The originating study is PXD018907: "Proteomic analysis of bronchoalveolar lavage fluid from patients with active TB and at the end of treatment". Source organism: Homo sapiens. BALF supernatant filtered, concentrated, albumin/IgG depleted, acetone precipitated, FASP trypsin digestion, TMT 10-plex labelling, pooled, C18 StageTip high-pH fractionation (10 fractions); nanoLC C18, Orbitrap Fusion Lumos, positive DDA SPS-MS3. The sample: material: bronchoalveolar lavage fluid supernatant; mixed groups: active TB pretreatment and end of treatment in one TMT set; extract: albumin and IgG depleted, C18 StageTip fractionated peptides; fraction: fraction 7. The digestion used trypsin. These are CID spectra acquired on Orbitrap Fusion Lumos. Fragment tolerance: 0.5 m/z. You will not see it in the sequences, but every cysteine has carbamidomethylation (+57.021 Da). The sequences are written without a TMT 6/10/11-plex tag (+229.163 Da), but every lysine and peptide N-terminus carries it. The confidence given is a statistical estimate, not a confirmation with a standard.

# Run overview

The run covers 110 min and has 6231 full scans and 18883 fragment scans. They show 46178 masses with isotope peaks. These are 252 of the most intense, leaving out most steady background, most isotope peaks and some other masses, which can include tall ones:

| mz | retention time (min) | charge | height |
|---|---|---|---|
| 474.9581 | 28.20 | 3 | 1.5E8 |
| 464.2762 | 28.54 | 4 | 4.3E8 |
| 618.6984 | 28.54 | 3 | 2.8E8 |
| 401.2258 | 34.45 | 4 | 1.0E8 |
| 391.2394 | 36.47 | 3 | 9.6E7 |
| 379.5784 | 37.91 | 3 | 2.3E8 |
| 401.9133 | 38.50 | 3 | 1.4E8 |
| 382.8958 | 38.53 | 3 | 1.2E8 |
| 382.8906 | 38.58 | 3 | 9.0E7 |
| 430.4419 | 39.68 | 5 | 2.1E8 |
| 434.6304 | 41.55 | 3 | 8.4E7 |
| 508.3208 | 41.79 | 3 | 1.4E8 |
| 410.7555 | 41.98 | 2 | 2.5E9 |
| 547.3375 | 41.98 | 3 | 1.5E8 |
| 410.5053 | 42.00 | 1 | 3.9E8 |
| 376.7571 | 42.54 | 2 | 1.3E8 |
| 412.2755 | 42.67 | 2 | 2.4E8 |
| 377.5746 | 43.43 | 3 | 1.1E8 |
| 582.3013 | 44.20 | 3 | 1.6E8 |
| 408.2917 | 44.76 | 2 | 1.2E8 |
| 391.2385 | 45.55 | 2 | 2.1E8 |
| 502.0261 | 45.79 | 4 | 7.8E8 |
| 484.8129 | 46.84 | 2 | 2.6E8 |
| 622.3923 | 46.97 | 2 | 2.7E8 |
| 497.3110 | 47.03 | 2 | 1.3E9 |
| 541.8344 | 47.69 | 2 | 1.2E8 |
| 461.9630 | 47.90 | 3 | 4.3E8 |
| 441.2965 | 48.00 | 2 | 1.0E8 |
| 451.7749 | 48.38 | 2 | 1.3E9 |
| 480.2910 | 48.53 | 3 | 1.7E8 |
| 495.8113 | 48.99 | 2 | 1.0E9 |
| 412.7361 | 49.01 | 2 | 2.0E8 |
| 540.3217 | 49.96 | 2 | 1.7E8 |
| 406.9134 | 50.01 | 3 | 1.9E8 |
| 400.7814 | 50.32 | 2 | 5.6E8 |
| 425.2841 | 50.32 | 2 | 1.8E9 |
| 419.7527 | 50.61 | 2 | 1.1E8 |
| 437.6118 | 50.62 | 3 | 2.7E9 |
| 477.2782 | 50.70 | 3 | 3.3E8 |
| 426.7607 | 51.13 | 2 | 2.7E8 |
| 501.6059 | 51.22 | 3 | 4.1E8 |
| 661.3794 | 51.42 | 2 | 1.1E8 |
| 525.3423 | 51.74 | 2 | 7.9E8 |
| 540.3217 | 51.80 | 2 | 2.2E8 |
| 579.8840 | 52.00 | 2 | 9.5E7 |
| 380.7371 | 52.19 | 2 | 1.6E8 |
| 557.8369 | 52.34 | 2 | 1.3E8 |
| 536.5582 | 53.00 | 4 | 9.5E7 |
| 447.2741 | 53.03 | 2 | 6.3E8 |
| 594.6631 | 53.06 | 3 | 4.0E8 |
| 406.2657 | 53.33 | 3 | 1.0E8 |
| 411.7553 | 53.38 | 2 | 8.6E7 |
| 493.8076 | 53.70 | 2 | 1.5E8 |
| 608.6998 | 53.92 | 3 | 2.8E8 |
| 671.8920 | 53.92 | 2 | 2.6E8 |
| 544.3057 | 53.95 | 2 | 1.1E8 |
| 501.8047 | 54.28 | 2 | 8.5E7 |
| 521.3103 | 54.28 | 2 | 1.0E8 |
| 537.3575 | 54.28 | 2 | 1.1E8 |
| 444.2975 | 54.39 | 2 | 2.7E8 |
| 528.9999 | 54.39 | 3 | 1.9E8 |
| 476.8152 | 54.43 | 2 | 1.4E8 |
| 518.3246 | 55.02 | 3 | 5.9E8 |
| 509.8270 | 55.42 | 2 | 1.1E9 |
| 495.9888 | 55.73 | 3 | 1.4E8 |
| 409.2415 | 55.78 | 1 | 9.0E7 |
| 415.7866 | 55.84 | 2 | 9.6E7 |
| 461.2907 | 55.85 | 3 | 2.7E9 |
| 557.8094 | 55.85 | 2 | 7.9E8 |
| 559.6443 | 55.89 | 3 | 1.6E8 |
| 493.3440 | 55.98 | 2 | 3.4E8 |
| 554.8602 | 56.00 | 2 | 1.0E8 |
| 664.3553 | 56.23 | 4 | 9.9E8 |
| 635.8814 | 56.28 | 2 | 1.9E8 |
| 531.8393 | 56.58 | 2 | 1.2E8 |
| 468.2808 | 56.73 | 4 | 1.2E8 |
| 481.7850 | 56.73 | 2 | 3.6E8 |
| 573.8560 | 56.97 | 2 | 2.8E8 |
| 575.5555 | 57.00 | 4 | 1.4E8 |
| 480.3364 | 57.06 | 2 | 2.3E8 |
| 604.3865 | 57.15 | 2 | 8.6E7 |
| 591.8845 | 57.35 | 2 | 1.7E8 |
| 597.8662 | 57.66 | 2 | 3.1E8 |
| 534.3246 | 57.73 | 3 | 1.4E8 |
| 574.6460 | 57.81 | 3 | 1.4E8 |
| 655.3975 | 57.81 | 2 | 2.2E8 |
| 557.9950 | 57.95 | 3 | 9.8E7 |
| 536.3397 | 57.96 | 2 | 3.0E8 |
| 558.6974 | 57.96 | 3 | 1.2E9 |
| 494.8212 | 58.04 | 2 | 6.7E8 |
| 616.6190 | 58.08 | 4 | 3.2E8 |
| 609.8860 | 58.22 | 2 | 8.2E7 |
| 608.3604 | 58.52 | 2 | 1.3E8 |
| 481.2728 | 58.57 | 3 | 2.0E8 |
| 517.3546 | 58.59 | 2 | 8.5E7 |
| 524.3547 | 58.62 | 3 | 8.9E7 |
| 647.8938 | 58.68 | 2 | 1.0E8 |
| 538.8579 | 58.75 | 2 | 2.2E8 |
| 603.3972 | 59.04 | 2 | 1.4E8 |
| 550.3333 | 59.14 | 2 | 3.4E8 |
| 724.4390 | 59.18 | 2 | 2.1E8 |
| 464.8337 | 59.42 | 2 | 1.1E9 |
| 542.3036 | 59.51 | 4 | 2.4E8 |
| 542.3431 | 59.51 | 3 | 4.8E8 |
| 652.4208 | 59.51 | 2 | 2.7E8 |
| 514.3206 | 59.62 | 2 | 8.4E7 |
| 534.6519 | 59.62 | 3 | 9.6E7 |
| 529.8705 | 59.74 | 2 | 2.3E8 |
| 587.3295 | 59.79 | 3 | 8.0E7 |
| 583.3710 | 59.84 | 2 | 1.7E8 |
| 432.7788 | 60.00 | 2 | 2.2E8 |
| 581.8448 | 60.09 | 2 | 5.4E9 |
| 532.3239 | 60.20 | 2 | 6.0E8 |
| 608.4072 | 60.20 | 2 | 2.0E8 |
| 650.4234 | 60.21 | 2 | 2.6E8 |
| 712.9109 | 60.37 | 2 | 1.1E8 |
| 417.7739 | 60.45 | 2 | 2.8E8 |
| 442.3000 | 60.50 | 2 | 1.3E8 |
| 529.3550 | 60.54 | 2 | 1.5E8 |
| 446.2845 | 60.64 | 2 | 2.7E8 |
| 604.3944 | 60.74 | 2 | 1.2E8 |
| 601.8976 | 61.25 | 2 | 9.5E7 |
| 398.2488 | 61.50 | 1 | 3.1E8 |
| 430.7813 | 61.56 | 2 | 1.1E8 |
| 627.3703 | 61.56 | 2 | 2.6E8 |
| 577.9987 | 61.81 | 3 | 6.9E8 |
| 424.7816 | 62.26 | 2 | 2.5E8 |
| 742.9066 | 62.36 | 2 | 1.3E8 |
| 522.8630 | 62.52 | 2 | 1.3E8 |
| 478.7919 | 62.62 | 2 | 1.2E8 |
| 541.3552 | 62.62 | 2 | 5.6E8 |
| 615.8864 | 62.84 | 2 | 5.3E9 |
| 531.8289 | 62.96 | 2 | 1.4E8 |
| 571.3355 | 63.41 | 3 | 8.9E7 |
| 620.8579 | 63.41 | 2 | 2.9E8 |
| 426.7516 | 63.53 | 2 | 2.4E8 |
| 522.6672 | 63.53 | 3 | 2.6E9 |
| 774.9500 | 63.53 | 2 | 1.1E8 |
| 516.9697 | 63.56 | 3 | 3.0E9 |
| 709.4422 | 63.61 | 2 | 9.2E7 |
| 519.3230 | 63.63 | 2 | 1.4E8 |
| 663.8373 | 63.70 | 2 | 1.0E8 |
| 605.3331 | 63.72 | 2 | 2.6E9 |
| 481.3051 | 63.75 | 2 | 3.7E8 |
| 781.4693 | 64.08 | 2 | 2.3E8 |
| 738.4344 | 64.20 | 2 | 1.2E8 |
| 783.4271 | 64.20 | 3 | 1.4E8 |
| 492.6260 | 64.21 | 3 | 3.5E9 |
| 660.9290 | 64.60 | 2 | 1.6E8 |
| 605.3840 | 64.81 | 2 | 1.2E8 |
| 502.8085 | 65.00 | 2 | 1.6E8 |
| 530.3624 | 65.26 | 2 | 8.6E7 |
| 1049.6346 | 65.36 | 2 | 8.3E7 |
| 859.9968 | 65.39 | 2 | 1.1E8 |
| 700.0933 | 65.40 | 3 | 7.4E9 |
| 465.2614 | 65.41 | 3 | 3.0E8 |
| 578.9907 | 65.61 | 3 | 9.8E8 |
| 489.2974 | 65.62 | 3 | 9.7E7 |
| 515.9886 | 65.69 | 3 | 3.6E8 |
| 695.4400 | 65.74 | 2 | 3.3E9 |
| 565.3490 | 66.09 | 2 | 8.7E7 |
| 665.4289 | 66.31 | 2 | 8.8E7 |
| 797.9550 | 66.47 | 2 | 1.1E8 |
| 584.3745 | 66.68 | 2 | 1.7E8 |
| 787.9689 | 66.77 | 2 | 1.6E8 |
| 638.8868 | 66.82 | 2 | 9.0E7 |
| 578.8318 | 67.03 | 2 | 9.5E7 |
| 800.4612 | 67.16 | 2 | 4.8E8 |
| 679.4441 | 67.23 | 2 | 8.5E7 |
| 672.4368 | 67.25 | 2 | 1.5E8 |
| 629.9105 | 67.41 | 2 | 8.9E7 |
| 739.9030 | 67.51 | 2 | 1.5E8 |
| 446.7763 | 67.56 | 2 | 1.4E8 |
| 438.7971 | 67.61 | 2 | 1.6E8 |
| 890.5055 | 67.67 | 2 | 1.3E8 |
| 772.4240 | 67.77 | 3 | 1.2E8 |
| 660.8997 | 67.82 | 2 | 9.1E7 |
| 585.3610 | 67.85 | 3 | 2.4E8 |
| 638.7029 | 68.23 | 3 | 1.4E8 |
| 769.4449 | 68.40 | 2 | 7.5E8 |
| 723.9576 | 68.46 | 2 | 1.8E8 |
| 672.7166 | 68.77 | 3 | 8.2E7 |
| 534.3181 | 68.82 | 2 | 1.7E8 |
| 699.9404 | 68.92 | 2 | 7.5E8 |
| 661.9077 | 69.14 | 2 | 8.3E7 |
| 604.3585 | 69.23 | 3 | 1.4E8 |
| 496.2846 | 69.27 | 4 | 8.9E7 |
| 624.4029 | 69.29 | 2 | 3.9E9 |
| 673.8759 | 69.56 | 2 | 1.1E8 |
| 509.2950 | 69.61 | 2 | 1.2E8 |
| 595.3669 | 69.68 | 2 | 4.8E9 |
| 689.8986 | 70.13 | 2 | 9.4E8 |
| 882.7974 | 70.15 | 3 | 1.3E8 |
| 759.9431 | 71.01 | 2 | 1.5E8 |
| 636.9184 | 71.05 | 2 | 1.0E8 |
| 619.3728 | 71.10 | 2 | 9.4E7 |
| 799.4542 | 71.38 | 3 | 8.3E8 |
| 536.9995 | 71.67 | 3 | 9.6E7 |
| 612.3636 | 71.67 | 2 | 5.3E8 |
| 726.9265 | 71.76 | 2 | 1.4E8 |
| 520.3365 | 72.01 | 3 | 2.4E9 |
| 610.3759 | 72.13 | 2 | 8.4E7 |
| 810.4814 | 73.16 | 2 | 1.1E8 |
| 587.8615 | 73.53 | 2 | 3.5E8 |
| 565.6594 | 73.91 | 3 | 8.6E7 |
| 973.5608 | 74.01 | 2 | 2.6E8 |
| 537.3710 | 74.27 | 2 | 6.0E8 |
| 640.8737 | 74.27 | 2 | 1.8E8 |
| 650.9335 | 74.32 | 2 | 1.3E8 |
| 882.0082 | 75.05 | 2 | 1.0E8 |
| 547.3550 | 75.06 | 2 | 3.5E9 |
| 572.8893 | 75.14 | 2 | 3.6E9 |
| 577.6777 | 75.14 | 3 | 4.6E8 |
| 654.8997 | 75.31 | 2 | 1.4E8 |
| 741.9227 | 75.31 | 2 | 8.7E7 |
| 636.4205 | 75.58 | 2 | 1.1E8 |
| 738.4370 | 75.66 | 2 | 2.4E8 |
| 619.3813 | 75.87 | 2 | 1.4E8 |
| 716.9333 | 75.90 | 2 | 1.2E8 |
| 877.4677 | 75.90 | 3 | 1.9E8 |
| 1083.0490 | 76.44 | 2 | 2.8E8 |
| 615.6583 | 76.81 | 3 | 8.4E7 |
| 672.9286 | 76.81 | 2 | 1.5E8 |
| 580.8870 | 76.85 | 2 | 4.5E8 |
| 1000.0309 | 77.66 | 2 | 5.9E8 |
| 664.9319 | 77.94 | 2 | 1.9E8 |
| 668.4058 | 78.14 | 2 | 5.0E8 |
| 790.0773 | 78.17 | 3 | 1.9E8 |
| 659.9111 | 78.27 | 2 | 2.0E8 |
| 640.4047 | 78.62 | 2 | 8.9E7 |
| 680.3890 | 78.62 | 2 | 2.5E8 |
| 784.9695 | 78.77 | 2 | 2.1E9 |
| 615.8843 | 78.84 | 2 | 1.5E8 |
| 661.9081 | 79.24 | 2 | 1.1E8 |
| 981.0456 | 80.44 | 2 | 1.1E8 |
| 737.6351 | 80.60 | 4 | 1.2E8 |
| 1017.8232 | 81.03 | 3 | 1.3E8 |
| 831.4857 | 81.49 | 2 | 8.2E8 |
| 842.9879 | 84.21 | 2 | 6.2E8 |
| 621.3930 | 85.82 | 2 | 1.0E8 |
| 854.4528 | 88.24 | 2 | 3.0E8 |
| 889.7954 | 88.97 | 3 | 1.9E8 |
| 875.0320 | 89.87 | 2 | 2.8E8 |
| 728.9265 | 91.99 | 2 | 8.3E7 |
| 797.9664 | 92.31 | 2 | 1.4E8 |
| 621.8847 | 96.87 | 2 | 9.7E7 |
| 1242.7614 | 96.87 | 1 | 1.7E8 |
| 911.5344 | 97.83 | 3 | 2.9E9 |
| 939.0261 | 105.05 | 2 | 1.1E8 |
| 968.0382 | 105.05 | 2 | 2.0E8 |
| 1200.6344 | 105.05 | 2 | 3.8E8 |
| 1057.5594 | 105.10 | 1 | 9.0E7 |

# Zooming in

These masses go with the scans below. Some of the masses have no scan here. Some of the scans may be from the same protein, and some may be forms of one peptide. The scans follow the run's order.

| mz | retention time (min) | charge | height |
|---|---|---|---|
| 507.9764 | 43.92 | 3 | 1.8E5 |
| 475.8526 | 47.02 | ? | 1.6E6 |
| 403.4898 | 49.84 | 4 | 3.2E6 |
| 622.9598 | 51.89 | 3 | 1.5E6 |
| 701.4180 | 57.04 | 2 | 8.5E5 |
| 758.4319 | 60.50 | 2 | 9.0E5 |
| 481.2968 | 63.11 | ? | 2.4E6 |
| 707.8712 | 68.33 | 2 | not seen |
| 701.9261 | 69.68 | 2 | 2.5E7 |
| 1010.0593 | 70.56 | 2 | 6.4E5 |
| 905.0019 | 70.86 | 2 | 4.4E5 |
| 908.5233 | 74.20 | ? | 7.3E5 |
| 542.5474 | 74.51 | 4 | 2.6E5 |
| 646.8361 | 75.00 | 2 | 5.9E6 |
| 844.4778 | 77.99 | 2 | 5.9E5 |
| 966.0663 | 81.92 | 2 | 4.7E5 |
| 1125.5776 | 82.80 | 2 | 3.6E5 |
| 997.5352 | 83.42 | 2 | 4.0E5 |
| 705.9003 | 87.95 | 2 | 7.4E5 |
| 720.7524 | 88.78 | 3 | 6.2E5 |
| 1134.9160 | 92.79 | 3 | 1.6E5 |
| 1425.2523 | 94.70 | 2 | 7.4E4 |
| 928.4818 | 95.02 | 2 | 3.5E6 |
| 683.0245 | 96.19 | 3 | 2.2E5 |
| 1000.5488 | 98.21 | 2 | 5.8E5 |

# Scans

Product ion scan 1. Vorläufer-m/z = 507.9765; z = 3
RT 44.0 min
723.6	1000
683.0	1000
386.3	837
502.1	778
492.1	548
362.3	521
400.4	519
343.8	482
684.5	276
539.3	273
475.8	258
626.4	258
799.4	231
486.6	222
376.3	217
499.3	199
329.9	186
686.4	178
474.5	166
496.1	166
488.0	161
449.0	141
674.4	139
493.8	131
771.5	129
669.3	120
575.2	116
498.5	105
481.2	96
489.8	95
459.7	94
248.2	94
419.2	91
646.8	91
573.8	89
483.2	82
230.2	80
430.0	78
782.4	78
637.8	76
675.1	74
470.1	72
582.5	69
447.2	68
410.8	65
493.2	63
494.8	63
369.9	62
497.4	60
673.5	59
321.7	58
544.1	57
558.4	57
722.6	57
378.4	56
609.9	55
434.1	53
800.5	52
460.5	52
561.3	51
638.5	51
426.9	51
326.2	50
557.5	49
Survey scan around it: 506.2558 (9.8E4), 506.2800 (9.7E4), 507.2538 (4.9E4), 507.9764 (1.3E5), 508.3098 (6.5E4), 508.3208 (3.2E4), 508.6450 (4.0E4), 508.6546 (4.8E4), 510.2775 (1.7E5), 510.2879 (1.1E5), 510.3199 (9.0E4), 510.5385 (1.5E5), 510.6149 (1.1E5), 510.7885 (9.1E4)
Peaks accounted for:
y1: 376.3
y2: 539.3
y3: 626.4
y4: 723.6
y4 2+: 362.3
y5 2+: 419.2
b1: 386.3
b3: 558.4
b4: 686.4
b4 2+: 343.8
b5: 799.4
b5 2+: 400.4
b6 2+: 449.0
b7 2+: 492.1
b8 2+: 573.8
y6 2+ or b7-H2O 2+: 483.2
parent-H2O 3+: 502.1
b5 M+1: 800.5
Peptide candidates:
  RATQIPSYK [0.99]

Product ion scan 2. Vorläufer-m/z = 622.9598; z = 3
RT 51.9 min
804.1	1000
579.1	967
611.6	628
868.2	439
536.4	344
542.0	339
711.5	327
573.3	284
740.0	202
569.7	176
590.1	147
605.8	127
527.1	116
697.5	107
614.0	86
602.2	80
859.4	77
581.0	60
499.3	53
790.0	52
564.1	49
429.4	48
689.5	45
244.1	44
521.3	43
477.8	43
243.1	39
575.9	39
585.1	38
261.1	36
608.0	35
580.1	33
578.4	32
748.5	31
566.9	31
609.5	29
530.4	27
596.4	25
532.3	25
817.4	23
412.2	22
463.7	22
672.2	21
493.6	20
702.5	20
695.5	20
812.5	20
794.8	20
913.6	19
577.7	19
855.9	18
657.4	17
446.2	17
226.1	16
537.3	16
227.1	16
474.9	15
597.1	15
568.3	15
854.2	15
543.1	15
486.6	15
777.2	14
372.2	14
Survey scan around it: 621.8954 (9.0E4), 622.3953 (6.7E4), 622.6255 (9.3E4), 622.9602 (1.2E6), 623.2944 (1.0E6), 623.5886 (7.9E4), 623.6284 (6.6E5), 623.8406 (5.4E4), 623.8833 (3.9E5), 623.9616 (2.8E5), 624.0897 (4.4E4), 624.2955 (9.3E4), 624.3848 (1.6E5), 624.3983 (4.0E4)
Peaks accounted for:
y2: 261.1
y6: 689.5
y10 2+: 605.8
b4: 817.4
b5 2+: 477.8
b6 2+: 521.3
b7 2+: 590.1
b9 2+: 711.5
b10 2+: 740.0
b11 2+: 804.1
b11 3+: 536.4
b12 2+: 868.2
b12 3+: 579.1
y2-H2O: 243.1
y2-NH3: 244.1
b12-H2O 3+ or b12-NH3 3+: 573.3
Peptide candidates:
  IWQCHSHGWGQQN [0.99]

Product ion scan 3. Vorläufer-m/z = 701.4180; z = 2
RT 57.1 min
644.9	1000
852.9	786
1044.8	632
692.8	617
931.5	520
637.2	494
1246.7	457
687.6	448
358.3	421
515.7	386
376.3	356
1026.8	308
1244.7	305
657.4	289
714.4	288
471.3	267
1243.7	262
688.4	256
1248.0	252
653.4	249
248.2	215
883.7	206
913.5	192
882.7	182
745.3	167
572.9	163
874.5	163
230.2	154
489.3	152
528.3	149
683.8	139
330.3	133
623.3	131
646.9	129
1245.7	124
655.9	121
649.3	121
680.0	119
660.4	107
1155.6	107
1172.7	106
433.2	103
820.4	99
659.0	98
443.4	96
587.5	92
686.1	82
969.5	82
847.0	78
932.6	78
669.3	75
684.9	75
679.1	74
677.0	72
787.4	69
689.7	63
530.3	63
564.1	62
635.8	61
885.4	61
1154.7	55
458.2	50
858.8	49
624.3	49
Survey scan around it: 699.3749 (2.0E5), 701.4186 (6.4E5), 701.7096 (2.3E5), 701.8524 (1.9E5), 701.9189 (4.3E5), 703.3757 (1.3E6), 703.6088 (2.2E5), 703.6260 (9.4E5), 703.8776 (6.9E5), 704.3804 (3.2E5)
Peaks accounted for:
y1: 376.3
y2: 489.3
y4: 657.4
y5: 714.4
y6: 874.5
y7: 931.5
y8: 1044.8
b1: 358.3
b2: 471.3
b3: 528.3
b4: 688.4
b5: 745.3
b7: 913.5
a1: 330.3
a2: 443.4
a4: 660.4
a7: 885.4
parent-H2O 2+: 692.8
y7 M+1: 932.6
Peptide candidates:
  QLGCGPALK [0.99]

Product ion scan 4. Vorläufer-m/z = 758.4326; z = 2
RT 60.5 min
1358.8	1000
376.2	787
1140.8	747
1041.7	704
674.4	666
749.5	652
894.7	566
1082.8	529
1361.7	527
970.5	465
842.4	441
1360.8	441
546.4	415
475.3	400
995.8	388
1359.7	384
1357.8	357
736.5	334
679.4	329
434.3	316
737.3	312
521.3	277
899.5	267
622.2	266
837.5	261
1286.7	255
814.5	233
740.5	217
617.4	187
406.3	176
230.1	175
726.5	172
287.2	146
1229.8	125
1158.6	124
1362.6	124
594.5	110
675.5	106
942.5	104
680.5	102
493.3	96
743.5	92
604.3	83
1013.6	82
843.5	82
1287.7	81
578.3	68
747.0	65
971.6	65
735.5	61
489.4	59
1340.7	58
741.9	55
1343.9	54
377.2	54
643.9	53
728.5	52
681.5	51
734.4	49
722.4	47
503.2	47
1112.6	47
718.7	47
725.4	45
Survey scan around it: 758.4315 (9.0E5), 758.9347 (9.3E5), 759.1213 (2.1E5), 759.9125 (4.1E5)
Peaks accounted for:
y1: 376.2
y2: 475.3
y3: 546.4
y4: 617.4
y5: 674.4
y6: 837.5
y7: 894.7
y8: 995.8
y9: 1082.8
y10: 1229.8
b1: 287.2
b2: 434.3
b3: 521.3
b4: 622.2
b5: 679.4
b6: 842.4
b7: 899.5
b8: 970.5
y8-H2O 2+: 489.4
b3-H2O: 503.2
b4-H2O: 604.3
a2: 406.3
a3: 493.3
a4: 594.5
a8: 942.5
a9: 1013.6
a10: 1112.6
parent-H2O 2+: 749.5
y1 M+1: 377.2
y5 M+1: 675.5
b5 M+1: 680.5
b6 M+1: 843.5
b8 M+1: 971.6
Peptide candidates:
  GFSTGYGAAVK [0.99]

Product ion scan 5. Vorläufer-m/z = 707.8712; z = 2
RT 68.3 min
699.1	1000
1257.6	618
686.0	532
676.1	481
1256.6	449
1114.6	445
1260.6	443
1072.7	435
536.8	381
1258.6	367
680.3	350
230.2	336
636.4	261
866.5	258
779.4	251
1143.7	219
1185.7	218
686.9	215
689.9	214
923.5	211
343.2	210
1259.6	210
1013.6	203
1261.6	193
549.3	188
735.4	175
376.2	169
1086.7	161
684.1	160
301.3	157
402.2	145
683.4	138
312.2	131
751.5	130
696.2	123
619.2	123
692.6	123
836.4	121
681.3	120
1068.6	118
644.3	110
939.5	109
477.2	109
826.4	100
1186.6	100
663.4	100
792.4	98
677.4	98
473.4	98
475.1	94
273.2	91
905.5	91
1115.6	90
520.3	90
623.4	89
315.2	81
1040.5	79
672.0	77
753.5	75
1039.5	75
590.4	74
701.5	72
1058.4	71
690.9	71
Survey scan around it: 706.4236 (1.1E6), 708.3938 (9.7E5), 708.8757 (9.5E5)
Peaks accounted for:
y6: 636.4
y7: 735.4
y8: 866.5
y9: 1013.6
y10: 1114.6
b1: 301.3
b2: 402.2
b3: 549.3
b4: 680.3
b5: 779.4
b6: 836.4
b7: 923.5
b8: 1086.7
b9: 1143.7
y3-NH3: 312.2
y6-NH3: 619.2
b7-H2O: 905.5
b8-H2O: 1068.6
a1: 273.2
a8: 1058.4
parent-H2O 2+: 699.1
b4 M+1: 681.3
y10 M+1: 1115.6
Peptide candidates:
  ATFMVGSYGPR [0.99]

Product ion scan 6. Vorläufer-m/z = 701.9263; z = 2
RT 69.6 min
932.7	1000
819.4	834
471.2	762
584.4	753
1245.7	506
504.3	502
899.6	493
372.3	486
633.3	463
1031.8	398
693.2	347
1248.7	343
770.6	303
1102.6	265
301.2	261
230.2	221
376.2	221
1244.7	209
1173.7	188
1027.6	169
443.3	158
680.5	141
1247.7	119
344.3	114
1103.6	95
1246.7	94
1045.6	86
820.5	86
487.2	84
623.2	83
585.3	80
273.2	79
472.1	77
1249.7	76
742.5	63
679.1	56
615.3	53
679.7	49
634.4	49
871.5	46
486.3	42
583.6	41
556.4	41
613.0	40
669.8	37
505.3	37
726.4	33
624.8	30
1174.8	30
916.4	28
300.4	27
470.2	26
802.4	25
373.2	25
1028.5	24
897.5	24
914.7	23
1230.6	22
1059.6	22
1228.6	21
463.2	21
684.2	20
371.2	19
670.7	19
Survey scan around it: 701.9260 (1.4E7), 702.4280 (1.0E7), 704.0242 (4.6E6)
Peaks accounted for:
y1: 376.2
y2: 504.3
y3: 633.3
y4: 819.4
y5: 932.7
y6: 1031.8
y7: 1102.6
b1: 301.2
b2: 372.3
b3: 471.2
b4: 584.4
b5: 770.6
b6: 899.6
b7: 1027.6
y2-H2O: 486.3
y2-NH3: 487.2
y3-H2O: 615.3
y4-NH3: 802.4
y5-H2O: 914.7
a1: 273.2
a2: 344.3
a3: 443.3
a4: 556.4
a5: 742.5
a6: 871.5
parent-H2O 2+: 693.2
b2 M+1: 373.2
b3 M+1: 472.1
y2 M+1: 505.3
b4 M+1: 585.3
y3 M+1: 634.4
y4 M+1: 820.5
b7 M+1: 1028.5
y7 M+1: 1103.6
Peptide candidates:
  AAVLWEQK [0.99]

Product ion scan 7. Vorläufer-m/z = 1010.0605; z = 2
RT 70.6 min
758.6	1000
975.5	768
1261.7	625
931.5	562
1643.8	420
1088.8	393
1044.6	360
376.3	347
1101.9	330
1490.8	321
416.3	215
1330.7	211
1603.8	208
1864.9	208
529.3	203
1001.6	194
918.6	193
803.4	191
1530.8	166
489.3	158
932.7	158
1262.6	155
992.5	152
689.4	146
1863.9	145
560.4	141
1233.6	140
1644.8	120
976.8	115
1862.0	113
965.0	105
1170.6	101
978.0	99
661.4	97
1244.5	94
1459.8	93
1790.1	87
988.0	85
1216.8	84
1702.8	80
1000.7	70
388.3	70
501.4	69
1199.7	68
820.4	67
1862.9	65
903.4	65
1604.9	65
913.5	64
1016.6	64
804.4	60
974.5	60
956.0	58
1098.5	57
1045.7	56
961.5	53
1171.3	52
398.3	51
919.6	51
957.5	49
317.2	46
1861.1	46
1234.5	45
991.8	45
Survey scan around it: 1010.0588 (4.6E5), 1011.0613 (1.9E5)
Peaks accounted for:
y1: 376.3
y2: 489.3
y3: 560.4
y4: 661.4
y5: 758.6
y6: 918.6
y7: 975.5
y8: 1088.8
y9: 1216.8
y10: 1330.7
y11: 1490.8
y12: 1603.8
y13: 1702.8
b1: 317.2
b2: 416.3
b3: 529.3
b4: 689.4
b5: 803.4
b6: 931.5
b7: 1044.6
b9: 1261.7
b11: 1459.8
b12: 1530.8
b13: 1643.8
y7-H2O: 957.5
y9-NH3: 1199.7
b2-H2O: 398.3
b6-H2O: 913.5
b9-NH3: 1244.5
a2: 388.3
a3: 501.4
a6: 903.4
a7: 1016.6
b5 M+1: 804.4
y6 M+1: 919.6
b7 M+1: 1045.7
b9 M+1: 1262.6
y12 M+1: 1604.9
b13 M+1: 1644.8
Peptide candidates:
  SVICNQLGCPTAIK [0.99]

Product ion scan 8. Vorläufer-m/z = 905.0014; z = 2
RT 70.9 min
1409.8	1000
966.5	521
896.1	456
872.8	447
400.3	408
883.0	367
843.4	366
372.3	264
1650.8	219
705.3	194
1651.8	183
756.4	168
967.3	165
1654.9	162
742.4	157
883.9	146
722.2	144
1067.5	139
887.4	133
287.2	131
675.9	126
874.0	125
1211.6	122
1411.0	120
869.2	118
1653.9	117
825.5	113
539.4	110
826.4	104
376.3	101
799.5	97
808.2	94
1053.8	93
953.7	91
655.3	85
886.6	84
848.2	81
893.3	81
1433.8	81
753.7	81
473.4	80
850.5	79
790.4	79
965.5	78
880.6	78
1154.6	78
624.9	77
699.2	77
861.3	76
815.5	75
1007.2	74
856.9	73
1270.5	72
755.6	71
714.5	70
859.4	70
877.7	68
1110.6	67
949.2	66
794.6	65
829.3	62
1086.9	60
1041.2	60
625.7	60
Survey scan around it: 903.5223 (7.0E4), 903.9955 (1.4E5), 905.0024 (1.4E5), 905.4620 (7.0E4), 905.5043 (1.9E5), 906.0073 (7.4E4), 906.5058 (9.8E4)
Peaks accounted for:
y1: 376.3
y2: 539.4
y3: 699.2
y4: 756.4
y6: 966.5
y7: 1067.5
y8: 1154.6
y9: 1211.6
y11: 1409.8
y11 2+: 705.3
b1: 287.2
b2: 400.3
b5: 655.3
b6: 742.4
b7: 843.4
b10: 1110.6
b11: 1270.5
b12: 1433.8
b7-H2O: 825.5
a2: 372.3
a6: 714.5
a7: 815.5
parent-H2O 2+: 896.1
y6 M+1: 967.3
Peptide candidates:
  GLPTGSTPLGCYK [0.99]

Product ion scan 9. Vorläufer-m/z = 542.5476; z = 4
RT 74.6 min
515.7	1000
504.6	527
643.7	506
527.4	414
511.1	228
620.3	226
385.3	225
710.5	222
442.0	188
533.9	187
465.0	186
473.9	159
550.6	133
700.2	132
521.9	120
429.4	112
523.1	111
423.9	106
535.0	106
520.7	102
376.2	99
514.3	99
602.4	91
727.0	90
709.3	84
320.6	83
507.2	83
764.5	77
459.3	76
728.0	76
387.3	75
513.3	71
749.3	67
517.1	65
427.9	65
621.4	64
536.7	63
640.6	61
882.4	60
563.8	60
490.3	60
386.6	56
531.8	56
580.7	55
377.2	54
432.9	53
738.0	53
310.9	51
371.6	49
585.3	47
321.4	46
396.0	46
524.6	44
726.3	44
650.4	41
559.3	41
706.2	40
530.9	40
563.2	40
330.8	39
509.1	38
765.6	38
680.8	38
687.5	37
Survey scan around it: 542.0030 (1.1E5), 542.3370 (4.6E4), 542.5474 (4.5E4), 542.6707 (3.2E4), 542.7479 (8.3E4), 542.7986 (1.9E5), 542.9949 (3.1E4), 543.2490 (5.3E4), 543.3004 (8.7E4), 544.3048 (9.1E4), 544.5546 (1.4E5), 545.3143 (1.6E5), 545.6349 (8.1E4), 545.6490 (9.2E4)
Peaks accounted for:
y1: 376.2
y3: 620.3
y7 2+: 521.9
y8 2+: 550.6
y9 2+: 643.7
y10 2+: 700.2
b2: 423.9
b4 2+: 320.6
b5 2+: 385.3
b6: 882.4
b8 2+: 563.2
b3-H2O: 507.2
y9 3+ or y5 2+: 429.4
y3 M+1: 621.4
Peptide candidates:
  GHTDELWGLATHPFK [0.99]

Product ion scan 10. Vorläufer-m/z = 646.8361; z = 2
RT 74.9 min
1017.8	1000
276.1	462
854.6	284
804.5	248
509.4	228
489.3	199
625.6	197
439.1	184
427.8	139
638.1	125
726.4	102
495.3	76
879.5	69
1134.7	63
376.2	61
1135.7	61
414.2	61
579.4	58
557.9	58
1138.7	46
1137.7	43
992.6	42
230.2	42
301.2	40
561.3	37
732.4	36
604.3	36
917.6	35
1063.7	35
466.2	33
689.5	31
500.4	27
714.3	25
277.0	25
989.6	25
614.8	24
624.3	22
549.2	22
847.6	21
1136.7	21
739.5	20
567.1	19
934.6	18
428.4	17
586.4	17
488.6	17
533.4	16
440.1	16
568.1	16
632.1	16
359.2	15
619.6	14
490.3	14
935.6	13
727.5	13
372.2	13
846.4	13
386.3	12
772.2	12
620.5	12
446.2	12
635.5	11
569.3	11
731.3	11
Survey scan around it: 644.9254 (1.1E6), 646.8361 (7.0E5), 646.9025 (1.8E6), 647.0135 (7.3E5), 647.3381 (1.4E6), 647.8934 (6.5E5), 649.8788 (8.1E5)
Peaks accounted for:
y2: 276.1
y3: 439.1
y5: 714.3
b2: 466.2
b3: 579.4
b4: 726.4
b5: 854.6
b5 2+: 427.8
b6: 1017.8
b6 2+: 509.4
y4-H2O: 549.2
b3-H2O: 561.3
a1: 301.2
a6: 989.6
parent-H2O 2+: 638.1
y3 M+1: 440.1
b4 M+1: 727.5
Peptide candidates:
  VHLFQYPC [0.99]

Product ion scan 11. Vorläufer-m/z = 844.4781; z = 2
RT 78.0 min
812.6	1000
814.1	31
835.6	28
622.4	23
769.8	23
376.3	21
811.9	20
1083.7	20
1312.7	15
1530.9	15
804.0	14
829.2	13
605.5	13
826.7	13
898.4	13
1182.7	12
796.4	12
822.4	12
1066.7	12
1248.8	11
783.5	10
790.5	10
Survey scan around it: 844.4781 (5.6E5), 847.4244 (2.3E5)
Peaks accounted for:
y1: 376.3
y3: 622.4
y7: 1083.7
b5: 790.5
b9: 1312.7
parent-H2O 2+: 835.6
Peptide candidates:
  M[Oxidation]EVGQYIFVK [0.90]

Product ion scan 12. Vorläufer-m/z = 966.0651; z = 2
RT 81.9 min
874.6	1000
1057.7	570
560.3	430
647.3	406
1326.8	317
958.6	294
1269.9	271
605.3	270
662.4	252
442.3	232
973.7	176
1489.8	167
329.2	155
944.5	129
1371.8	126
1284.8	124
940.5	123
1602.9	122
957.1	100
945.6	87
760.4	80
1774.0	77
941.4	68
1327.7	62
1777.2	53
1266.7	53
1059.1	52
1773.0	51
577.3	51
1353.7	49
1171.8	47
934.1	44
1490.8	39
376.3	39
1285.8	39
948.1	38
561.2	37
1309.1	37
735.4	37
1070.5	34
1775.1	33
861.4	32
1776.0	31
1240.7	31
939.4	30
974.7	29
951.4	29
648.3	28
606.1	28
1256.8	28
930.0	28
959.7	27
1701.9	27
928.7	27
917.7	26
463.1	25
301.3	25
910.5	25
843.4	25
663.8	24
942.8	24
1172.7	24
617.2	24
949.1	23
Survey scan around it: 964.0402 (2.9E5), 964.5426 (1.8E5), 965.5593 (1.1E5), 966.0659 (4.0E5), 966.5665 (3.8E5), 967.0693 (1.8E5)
Peaks accounted for:
y1: 376.3
y2: 463.1
y3: 560.3
y4: 647.3
y5: 760.4
y6: 861.4
y7: 958.6
y8: 1057.7
y10: 1269.9
y11: 1326.8
y11 2+: 663.8
y12: 1489.8
y13: 1602.9
b1: 329.2
b2: 442.3
b3: 605.3
b4: 662.4
b6: 874.6
b7: 973.7
b8: 1070.5
b9: 1171.8
b10: 1284.8
b11: 1371.8
y6-H2O: 843.4
y7-H2O: 940.5
b10-H2O: 1266.7
b11-H2O: 1353.7
a1: 301.3
a3: 577.3
a10: 1256.8
parent-H2O 2+: 957.1
y3 M+1: 561.2
y4 M+1: 648.3
y7-H2O M+1: 941.4
y7 M+1: 959.7
b7 M+1: 974.7
b10 M+1: 1285.8
y11 M+1: 1327.7
y12 M+1: 1490.8
Peptide candidates:
  VLYGPDVPTISPSK [0.99]

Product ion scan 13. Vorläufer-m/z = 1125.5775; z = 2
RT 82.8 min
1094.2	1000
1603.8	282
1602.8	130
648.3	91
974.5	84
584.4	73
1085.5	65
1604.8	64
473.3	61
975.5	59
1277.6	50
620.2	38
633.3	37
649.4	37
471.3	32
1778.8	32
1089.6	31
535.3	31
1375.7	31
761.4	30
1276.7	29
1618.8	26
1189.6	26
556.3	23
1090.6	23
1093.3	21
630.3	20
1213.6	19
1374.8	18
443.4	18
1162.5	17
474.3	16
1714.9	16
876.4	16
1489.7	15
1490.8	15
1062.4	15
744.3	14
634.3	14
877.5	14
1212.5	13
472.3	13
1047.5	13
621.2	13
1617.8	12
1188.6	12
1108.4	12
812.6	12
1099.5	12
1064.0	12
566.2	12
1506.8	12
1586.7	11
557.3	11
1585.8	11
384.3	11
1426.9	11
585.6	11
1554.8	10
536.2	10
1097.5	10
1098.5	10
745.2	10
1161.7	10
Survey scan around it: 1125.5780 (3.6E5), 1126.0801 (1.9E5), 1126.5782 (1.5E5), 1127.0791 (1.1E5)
Peaks accounted for:
y2: 473.3
y3: 633.3
y4: 761.4
y6: 974.5
y7: 1089.6
y11: 1602.8
b3: 535.3
b4: 648.3
b9: 1276.7
b12: 1617.8
a4: 620.2
y2 M+1: 474.3
b3 M+1: 536.2
y3 M+1: 634.3
b4 M+1: 649.4
y7 M+1: 1090.6
Peptide candidates:
  AM[Oxidation]SIPMWVDNVQCPK [0.99]

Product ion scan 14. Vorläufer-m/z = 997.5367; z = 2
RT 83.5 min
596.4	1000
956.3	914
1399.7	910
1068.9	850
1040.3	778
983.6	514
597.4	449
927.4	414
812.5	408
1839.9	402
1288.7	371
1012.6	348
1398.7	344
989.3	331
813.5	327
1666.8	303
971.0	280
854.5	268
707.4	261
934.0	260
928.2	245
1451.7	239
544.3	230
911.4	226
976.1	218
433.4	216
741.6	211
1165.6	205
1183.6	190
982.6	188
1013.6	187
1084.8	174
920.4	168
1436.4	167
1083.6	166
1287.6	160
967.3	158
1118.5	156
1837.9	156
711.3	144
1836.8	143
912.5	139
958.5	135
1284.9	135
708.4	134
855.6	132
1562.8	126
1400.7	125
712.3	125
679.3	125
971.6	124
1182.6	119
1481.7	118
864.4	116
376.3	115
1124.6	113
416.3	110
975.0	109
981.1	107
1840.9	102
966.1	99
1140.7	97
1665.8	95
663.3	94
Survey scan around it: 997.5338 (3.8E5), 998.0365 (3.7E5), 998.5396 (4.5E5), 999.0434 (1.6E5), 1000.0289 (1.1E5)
Peaks accounted for:
y1: 376.3
y2: 433.4
y3: 596.4
y4: 711.3
y5: 812.5
y6: 911.4
y7: 1012.6
y8: 1140.7
y9: 1287.6
y12: 1665.8
b2: 416.3
b3: 544.3
b4: 707.4
b5: 854.5
b6: 982.6
b7: 1083.6
b8: 1182.6
b10: 1398.7
b8-NH3: 1165.6
a4: 679.3
y3 M+1: 597.4
b4 M+1: 708.4
b5 M+1: 855.6
y6 M+1: 912.5
y7 M+1: 1013.6
Peptide candidates:
  VSQYFQTVTDYGK [0.99]

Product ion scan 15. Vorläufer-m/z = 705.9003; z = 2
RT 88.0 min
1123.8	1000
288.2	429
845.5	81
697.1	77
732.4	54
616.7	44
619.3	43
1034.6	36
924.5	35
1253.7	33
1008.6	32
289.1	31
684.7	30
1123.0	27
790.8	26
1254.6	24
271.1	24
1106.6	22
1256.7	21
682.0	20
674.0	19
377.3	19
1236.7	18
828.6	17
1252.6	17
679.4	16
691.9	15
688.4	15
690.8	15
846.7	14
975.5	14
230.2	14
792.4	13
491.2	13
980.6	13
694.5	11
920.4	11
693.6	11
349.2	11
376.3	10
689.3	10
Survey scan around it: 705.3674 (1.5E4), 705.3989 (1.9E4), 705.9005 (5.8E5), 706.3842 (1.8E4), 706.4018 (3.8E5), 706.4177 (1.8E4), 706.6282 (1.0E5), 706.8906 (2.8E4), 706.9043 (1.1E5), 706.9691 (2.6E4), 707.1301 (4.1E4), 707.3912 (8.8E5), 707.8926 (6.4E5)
Peaks accounted for:
y2: 288.2
y8: 1034.6
b3: 619.3
b4: 732.4
b5: 845.5
b6: 1008.6
b7: 1123.8
b8: 1236.7
y2-NH3: 271.1
b7-NH3: 1106.6
parent-H2O 2+: 697.1
b5 M+1: 846.7
Peptide candidates:
  FNQLLYDIR [0.99]

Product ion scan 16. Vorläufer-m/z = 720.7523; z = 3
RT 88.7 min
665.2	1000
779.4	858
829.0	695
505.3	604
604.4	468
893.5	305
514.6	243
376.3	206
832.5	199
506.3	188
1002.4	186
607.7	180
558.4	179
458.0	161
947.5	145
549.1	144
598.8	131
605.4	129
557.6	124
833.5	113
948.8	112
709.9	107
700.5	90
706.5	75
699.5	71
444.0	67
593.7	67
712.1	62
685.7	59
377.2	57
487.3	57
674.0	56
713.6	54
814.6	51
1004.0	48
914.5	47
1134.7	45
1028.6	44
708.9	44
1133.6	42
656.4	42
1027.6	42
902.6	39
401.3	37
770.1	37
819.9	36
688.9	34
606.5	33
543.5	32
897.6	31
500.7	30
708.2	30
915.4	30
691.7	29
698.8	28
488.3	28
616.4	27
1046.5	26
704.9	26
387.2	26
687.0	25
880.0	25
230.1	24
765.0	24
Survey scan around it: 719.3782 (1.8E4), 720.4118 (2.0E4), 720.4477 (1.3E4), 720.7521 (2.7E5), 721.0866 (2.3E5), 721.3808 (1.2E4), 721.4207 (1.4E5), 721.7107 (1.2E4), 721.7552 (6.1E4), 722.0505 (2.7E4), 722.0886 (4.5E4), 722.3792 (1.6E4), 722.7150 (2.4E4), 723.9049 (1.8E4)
Peaks accounted for:
y1: 376.3
y2: 505.3
y3: 604.4
y5: 832.5
y6: 947.5
y7: 1046.5
y8: 1133.6
b4 2+: 401.3
b5: 914.5
b5 2+: 458.0
b6: 1027.6
b6 2+: 514.6
b7 2+: 557.6
b8 2+: 607.7
b9 2+: 665.2
b11 2+: 779.4
y2-H2O: 487.3
y4-H2O: 699.5
y7-H2O: 1028.6
b5-NH3: 897.6
b7-H2O 2+ or b7-NH3 2+: 549.1
b8-H2O 2+ or b8-NH3 2+: 598.8
b3 or y4-NH3: 700.5
y1 M+1: 377.2
y2 M+1: 506.3
y3 M+1: 605.4
y5 M+1: 833.5
b5 M+1: 915.4
Peptide candidates:
  RWQTLLSVDDLVEK [0.99]

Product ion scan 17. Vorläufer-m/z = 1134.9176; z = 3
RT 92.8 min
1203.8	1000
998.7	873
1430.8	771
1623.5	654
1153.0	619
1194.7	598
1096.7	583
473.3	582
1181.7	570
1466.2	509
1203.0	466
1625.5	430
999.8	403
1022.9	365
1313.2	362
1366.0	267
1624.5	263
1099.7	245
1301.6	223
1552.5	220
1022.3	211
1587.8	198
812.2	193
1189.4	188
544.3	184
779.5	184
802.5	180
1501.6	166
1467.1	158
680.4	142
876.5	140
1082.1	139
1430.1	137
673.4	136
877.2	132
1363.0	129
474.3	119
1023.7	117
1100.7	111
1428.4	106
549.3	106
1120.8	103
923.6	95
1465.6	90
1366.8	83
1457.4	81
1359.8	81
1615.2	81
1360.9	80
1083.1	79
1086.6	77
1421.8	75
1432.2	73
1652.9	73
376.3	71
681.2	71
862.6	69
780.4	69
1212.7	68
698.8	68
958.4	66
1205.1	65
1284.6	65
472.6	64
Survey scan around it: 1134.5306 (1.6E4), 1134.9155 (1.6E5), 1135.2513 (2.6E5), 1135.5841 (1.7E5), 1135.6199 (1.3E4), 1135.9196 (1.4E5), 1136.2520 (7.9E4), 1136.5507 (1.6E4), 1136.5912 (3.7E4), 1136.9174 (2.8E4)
Relative to scan 5, the neutral mass is about 1988.00 Da heavier. The peaks in common include scan 5's b3, b4, b5, b7 and b8.
Peaks accounted for:
y1: 376.3
y2: 473.3
y3: 544.3
y4: 673.4
y5: 802.5
y7: 998.7
y8: 1099.7
y9: 1212.7
y10: 1359.8
y16 2+: 1082.1
y20 2+: 1284.6
y24 2+: 1501.6
b3: 549.3
b4: 680.4
b5: 779.5
b7: 923.6
b8: 1086.6
b11 2+: 698.8
b13 2+: 812.2
b14 2+: 876.5
b15 2+: 958.4
b16 2+: 1022.9
b18 2+: 1153.0
b19 2+: 1203.0
b21 2+: 1301.6
b22 2+: 1366.0
b23 2+: 1430.1
b24 2+: 1465.6
y2 M+1: 474.3
b4 M+1: 681.2
b5 M+1: 780.4
y7 M+1: 999.8
y8 M+1: 1100.7
y10 M+1: 1360.9
Peptide candidates:
  ATFMVGSYGPRPEEYEFLTPVEEAPK [0.99]

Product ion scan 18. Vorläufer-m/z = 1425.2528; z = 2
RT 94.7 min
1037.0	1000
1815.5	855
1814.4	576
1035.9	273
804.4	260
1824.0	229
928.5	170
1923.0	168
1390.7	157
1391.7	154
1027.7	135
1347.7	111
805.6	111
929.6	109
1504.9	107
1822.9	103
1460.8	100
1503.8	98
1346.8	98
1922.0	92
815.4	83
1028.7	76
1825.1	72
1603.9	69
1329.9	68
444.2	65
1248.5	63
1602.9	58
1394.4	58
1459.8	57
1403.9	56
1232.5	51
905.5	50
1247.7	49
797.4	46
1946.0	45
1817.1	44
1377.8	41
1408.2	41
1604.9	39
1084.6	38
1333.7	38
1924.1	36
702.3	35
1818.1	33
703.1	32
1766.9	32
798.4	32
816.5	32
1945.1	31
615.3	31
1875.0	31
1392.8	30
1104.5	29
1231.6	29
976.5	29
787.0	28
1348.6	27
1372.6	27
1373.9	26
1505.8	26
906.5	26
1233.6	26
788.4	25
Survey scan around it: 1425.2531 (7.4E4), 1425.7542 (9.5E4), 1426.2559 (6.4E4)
Peaks accounted for:
y8: 804.4
y9: 905.5
y10: 976.5
y11: 1104.5
y12: 1232.5
y13: 1333.7
y14: 1390.7
y15: 1503.8
y16: 1602.9
y18: 1822.9
y19: 1922.0
b2: 444.2
b4: 615.3
b5: 702.3
b6: 815.4
b7: 928.5
b8: 1027.7
b9: 1084.6
b10: 1247.7
b11: 1346.8
b12: 1459.8
b17: 1945.1
y14-H2O: 1372.6
b6-H2O: 797.4
b11-NH3: 1329.9
y8 M+1: 805.6
b6 M+1: 816.5
y9 M+1: 906.5
b7 M+1: 929.6
b8 M+1: 1028.7
y12 M+1: 1233.6
y14 M+1: 1391.7
y15 M+1: 1504.9
y16 M+1: 1603.9
b17 M+1: 1946.0
Peptide candidates:
  VDGNSLIVGYVIGTQQATPGPAYSGR [0.99]

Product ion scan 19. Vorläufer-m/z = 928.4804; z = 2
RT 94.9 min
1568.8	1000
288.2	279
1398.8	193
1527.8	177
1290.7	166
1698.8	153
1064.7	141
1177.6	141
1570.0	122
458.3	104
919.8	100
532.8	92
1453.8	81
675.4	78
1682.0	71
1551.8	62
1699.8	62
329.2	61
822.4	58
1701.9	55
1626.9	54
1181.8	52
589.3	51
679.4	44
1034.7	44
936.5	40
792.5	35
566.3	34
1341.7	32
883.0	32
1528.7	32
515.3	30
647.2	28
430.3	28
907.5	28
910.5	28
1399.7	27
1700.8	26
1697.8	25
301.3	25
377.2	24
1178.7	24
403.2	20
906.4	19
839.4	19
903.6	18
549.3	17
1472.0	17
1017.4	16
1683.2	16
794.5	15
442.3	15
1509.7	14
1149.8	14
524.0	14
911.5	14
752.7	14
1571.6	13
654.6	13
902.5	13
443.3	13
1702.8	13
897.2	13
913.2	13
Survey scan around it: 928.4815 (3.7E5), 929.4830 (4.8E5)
Relative to scan 15, the neutral mass is about 445.16 Da heavier. Shared peaks include that scan's y2 and y8. Moved by the same mass: scan 15's b3 to 1064.7 (b7 here), b4 to 1177.6 (b8 here), b5 to 1290.7 (b9 here), b6 to 1453.8 (b10 here), b7 to 1568.8 (b11 here).
Peaks accounted for:
y2: 288.2
y4: 566.3
y5: 679.4
y6: 792.5
y8: 1034.7
y10: 1341.7
y11: 1398.8
y12: 1527.8
b1: 329.2
b2: 458.3
b3: 515.3
b4: 675.4
b5: 822.4
b6: 936.5
b7: 1064.7
b8: 1177.6
b9: 1290.7
b10: 1453.8
b11: 1568.8
b12: 1682.0
y7-H2O: 902.5
y12-H2O: 1509.7
b11-NH3: 1551.8
a1: 301.3
a2: 430.3
a4: 647.2
parent-H2O 2+: 919.8
b8 M+1: 1178.7
y11 M+1: 1399.7
y12 M+1: 1528.7
b11 M+1: 1570.0
Peptide candidates:
  VEGCFNQLLYDIR [0.99]

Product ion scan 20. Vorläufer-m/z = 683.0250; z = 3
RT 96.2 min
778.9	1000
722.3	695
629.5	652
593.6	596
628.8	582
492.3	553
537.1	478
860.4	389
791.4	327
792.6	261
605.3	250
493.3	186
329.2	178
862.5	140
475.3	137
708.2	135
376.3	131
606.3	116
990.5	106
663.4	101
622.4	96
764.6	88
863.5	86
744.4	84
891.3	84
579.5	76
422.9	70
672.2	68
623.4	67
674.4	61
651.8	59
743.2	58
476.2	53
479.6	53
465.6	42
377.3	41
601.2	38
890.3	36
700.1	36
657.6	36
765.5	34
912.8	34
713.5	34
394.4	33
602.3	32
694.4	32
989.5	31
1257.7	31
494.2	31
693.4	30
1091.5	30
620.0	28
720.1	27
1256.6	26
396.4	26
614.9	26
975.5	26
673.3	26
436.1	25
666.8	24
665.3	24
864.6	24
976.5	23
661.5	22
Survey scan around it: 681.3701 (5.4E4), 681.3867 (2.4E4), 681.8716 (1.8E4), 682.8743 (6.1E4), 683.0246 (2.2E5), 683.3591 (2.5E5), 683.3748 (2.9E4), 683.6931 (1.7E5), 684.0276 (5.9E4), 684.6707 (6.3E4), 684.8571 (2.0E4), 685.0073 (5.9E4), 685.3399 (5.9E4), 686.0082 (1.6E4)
Peaks accounted for:
y3: 329.2
y4: 492.3
y5: 605.3
y6: 791.4
y7: 862.5
b5 2+: 394.4
b8 2+: 537.1
b9 2+: 593.6
b10: 1256.6
b10 2+: 628.8
b11 2+: 722.3
b12 2+: 778.9
b13 2+: 860.4
y4-NH3: 475.3
y4-NH3 M+1: 476.2
y4 M+1: 493.3
y5 M+1: 606.3
y7 M+1: 863.5
Peptide candidates:
  THGFDGLDLAWLYPGR [0.99]

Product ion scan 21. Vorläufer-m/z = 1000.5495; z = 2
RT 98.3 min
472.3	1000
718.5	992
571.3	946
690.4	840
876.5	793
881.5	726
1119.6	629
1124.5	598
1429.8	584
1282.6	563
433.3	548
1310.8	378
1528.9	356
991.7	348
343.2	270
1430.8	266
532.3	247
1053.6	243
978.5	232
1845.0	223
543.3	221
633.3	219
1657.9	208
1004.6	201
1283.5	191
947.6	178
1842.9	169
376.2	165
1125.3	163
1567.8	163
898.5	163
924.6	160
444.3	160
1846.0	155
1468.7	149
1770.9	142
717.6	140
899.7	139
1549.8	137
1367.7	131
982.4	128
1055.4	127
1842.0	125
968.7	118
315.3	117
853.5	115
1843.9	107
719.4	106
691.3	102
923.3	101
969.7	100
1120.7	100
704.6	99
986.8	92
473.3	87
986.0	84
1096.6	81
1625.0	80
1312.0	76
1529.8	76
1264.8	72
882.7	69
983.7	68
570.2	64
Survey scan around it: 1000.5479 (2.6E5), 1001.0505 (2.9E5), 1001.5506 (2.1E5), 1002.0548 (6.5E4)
Peaks accounted for:
y1: 376.2
y2: 433.3
y3: 532.3
y4: 633.3
y5: 690.4
y6: 876.5
y7: 947.6
y8: 1004.6
y9: 1119.6
y10: 1282.6
y11: 1429.8
y12: 1528.9
y13: 1657.9
b1: 343.2
b2: 472.3
b3: 571.3
b4: 718.5
b5: 881.5
b7: 1053.6
b8: 1124.5
b9: 1310.8
b10: 1367.7
b11: 1468.7
b12: 1567.8
b13: 1625.0
y10-H2O: 1264.8
b6-H2O: 978.5
b12-H2O: 1549.8
a1: 315.3
a2: 444.3
a3: 543.3
a5: 853.5
a8: 1096.6
parent-H2O 2+: 991.7
b2 M+1: 473.3
y5 M+1: 691.3
b4 M+1: 719.4
b5 M+1: 882.7
y9 M+1: 1120.7
y10 M+1: 1283.5
y11 M+1: 1430.8
y12 M+1: 1529.8
Peptide candidates:
  LEVFYN[Deamidated]GAWGTVGK [0.99]

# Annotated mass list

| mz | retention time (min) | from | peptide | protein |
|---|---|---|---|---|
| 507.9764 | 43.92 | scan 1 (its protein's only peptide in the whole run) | RATQIPSYK | ACP3 (rests on one peptide) |
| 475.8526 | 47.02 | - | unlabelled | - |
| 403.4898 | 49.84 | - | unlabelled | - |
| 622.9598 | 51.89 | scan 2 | IWQCHSHGWGQQN | CD163 |
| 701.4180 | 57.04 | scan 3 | QLGCGPALK | CD163 |
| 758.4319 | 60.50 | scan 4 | GFSTGYGAAVK | ADH7 |
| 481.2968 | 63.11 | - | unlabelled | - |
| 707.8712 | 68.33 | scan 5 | ATFMVGSYGPR | ARHGDIB |
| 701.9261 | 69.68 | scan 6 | AAVLWEQK | ADH7 |
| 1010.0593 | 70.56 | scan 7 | SVICNQLGCPTAIK | CD163 |
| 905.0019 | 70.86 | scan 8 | GLPTGSTPLGCYK | GNPDA1 (or a close relative) |
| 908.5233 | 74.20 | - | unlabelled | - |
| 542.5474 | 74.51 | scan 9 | GHTDELWGLATHPFK | EML4 |
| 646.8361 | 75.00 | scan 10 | VHLFQYPC | EML4 (or a close relative) |
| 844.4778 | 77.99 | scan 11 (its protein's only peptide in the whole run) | M[Oxidation]EVGQYIFVK | CYBB (rests on one peptide) |
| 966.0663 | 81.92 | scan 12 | VLYGPDVPTISPSK | CEACAM6 |
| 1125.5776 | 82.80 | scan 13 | AM[Oxidation]SIPMWVDNVQCPK | CD163 |
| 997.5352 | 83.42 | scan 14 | VSQYFQTVTDYGK | APOA2 |
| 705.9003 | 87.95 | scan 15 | FNQLLYDIR | TSPAN1 |
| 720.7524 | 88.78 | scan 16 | RWQTLLSVDDLVEK | GNS |
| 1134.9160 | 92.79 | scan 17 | ATFMVGSYGPRPEEYEFLTPVEEAPK | ARHGDIB |
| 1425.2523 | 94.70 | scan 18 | VDGNSLIVGYVIGTQQATPGPAYSGR | CEACAM6 |
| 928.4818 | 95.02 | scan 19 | VEGCFNQLLYDIR | TSPAN1 |
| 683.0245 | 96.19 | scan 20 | THGFDGLDLAWLYPGR | CHI3L1 |
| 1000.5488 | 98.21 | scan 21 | LEVFYN[Deamidated]GAWGTVGK | CD163 |

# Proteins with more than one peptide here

- Scans 2, 3, 7, 13 and 21: 5 peptides of Scavenger receptor cysteine-rich type 1 protein M130 (CD163, Q86VB7). These scans cover residues 86-99, 795-807, 839-852, 883-897 and 969-977 of its 1156 residues.
- Scans 4 and 6: 2 peptides of All-trans-retinol dehydrogenase [NAD(+)] ADH7 (ADH7, P40394). These scans cover residues 24-31 and 187-197 of its 386 residues.
- Scans 5 and 17: 2 peptides of Rho GDP-dissociation inhibitor 2 (ARHGDIB, P52566). These scans cover residues 139-164 of its 201 residues.
- Scans 9 and 10: 2 peptides of Echinoderm microtubule-associated protein-like 4 (EML4, Q9HC35). These scans cover residues 590-604 and 813-820 of its 981 residues. 1 of the peptides could also come from a close relative.
- Scans 12 and 18: 2 peptides of Cell adhesion molecule CEACAM6 (CEACAM6, P40199). These scans cover residues 73-98 and 233-246 of its 344 residues.
- Scans 15 and 19: 2 peptides of Tetraspanin-1 (TSPAN1, O60635). These scans cover residues 197-209 of its 241 residues.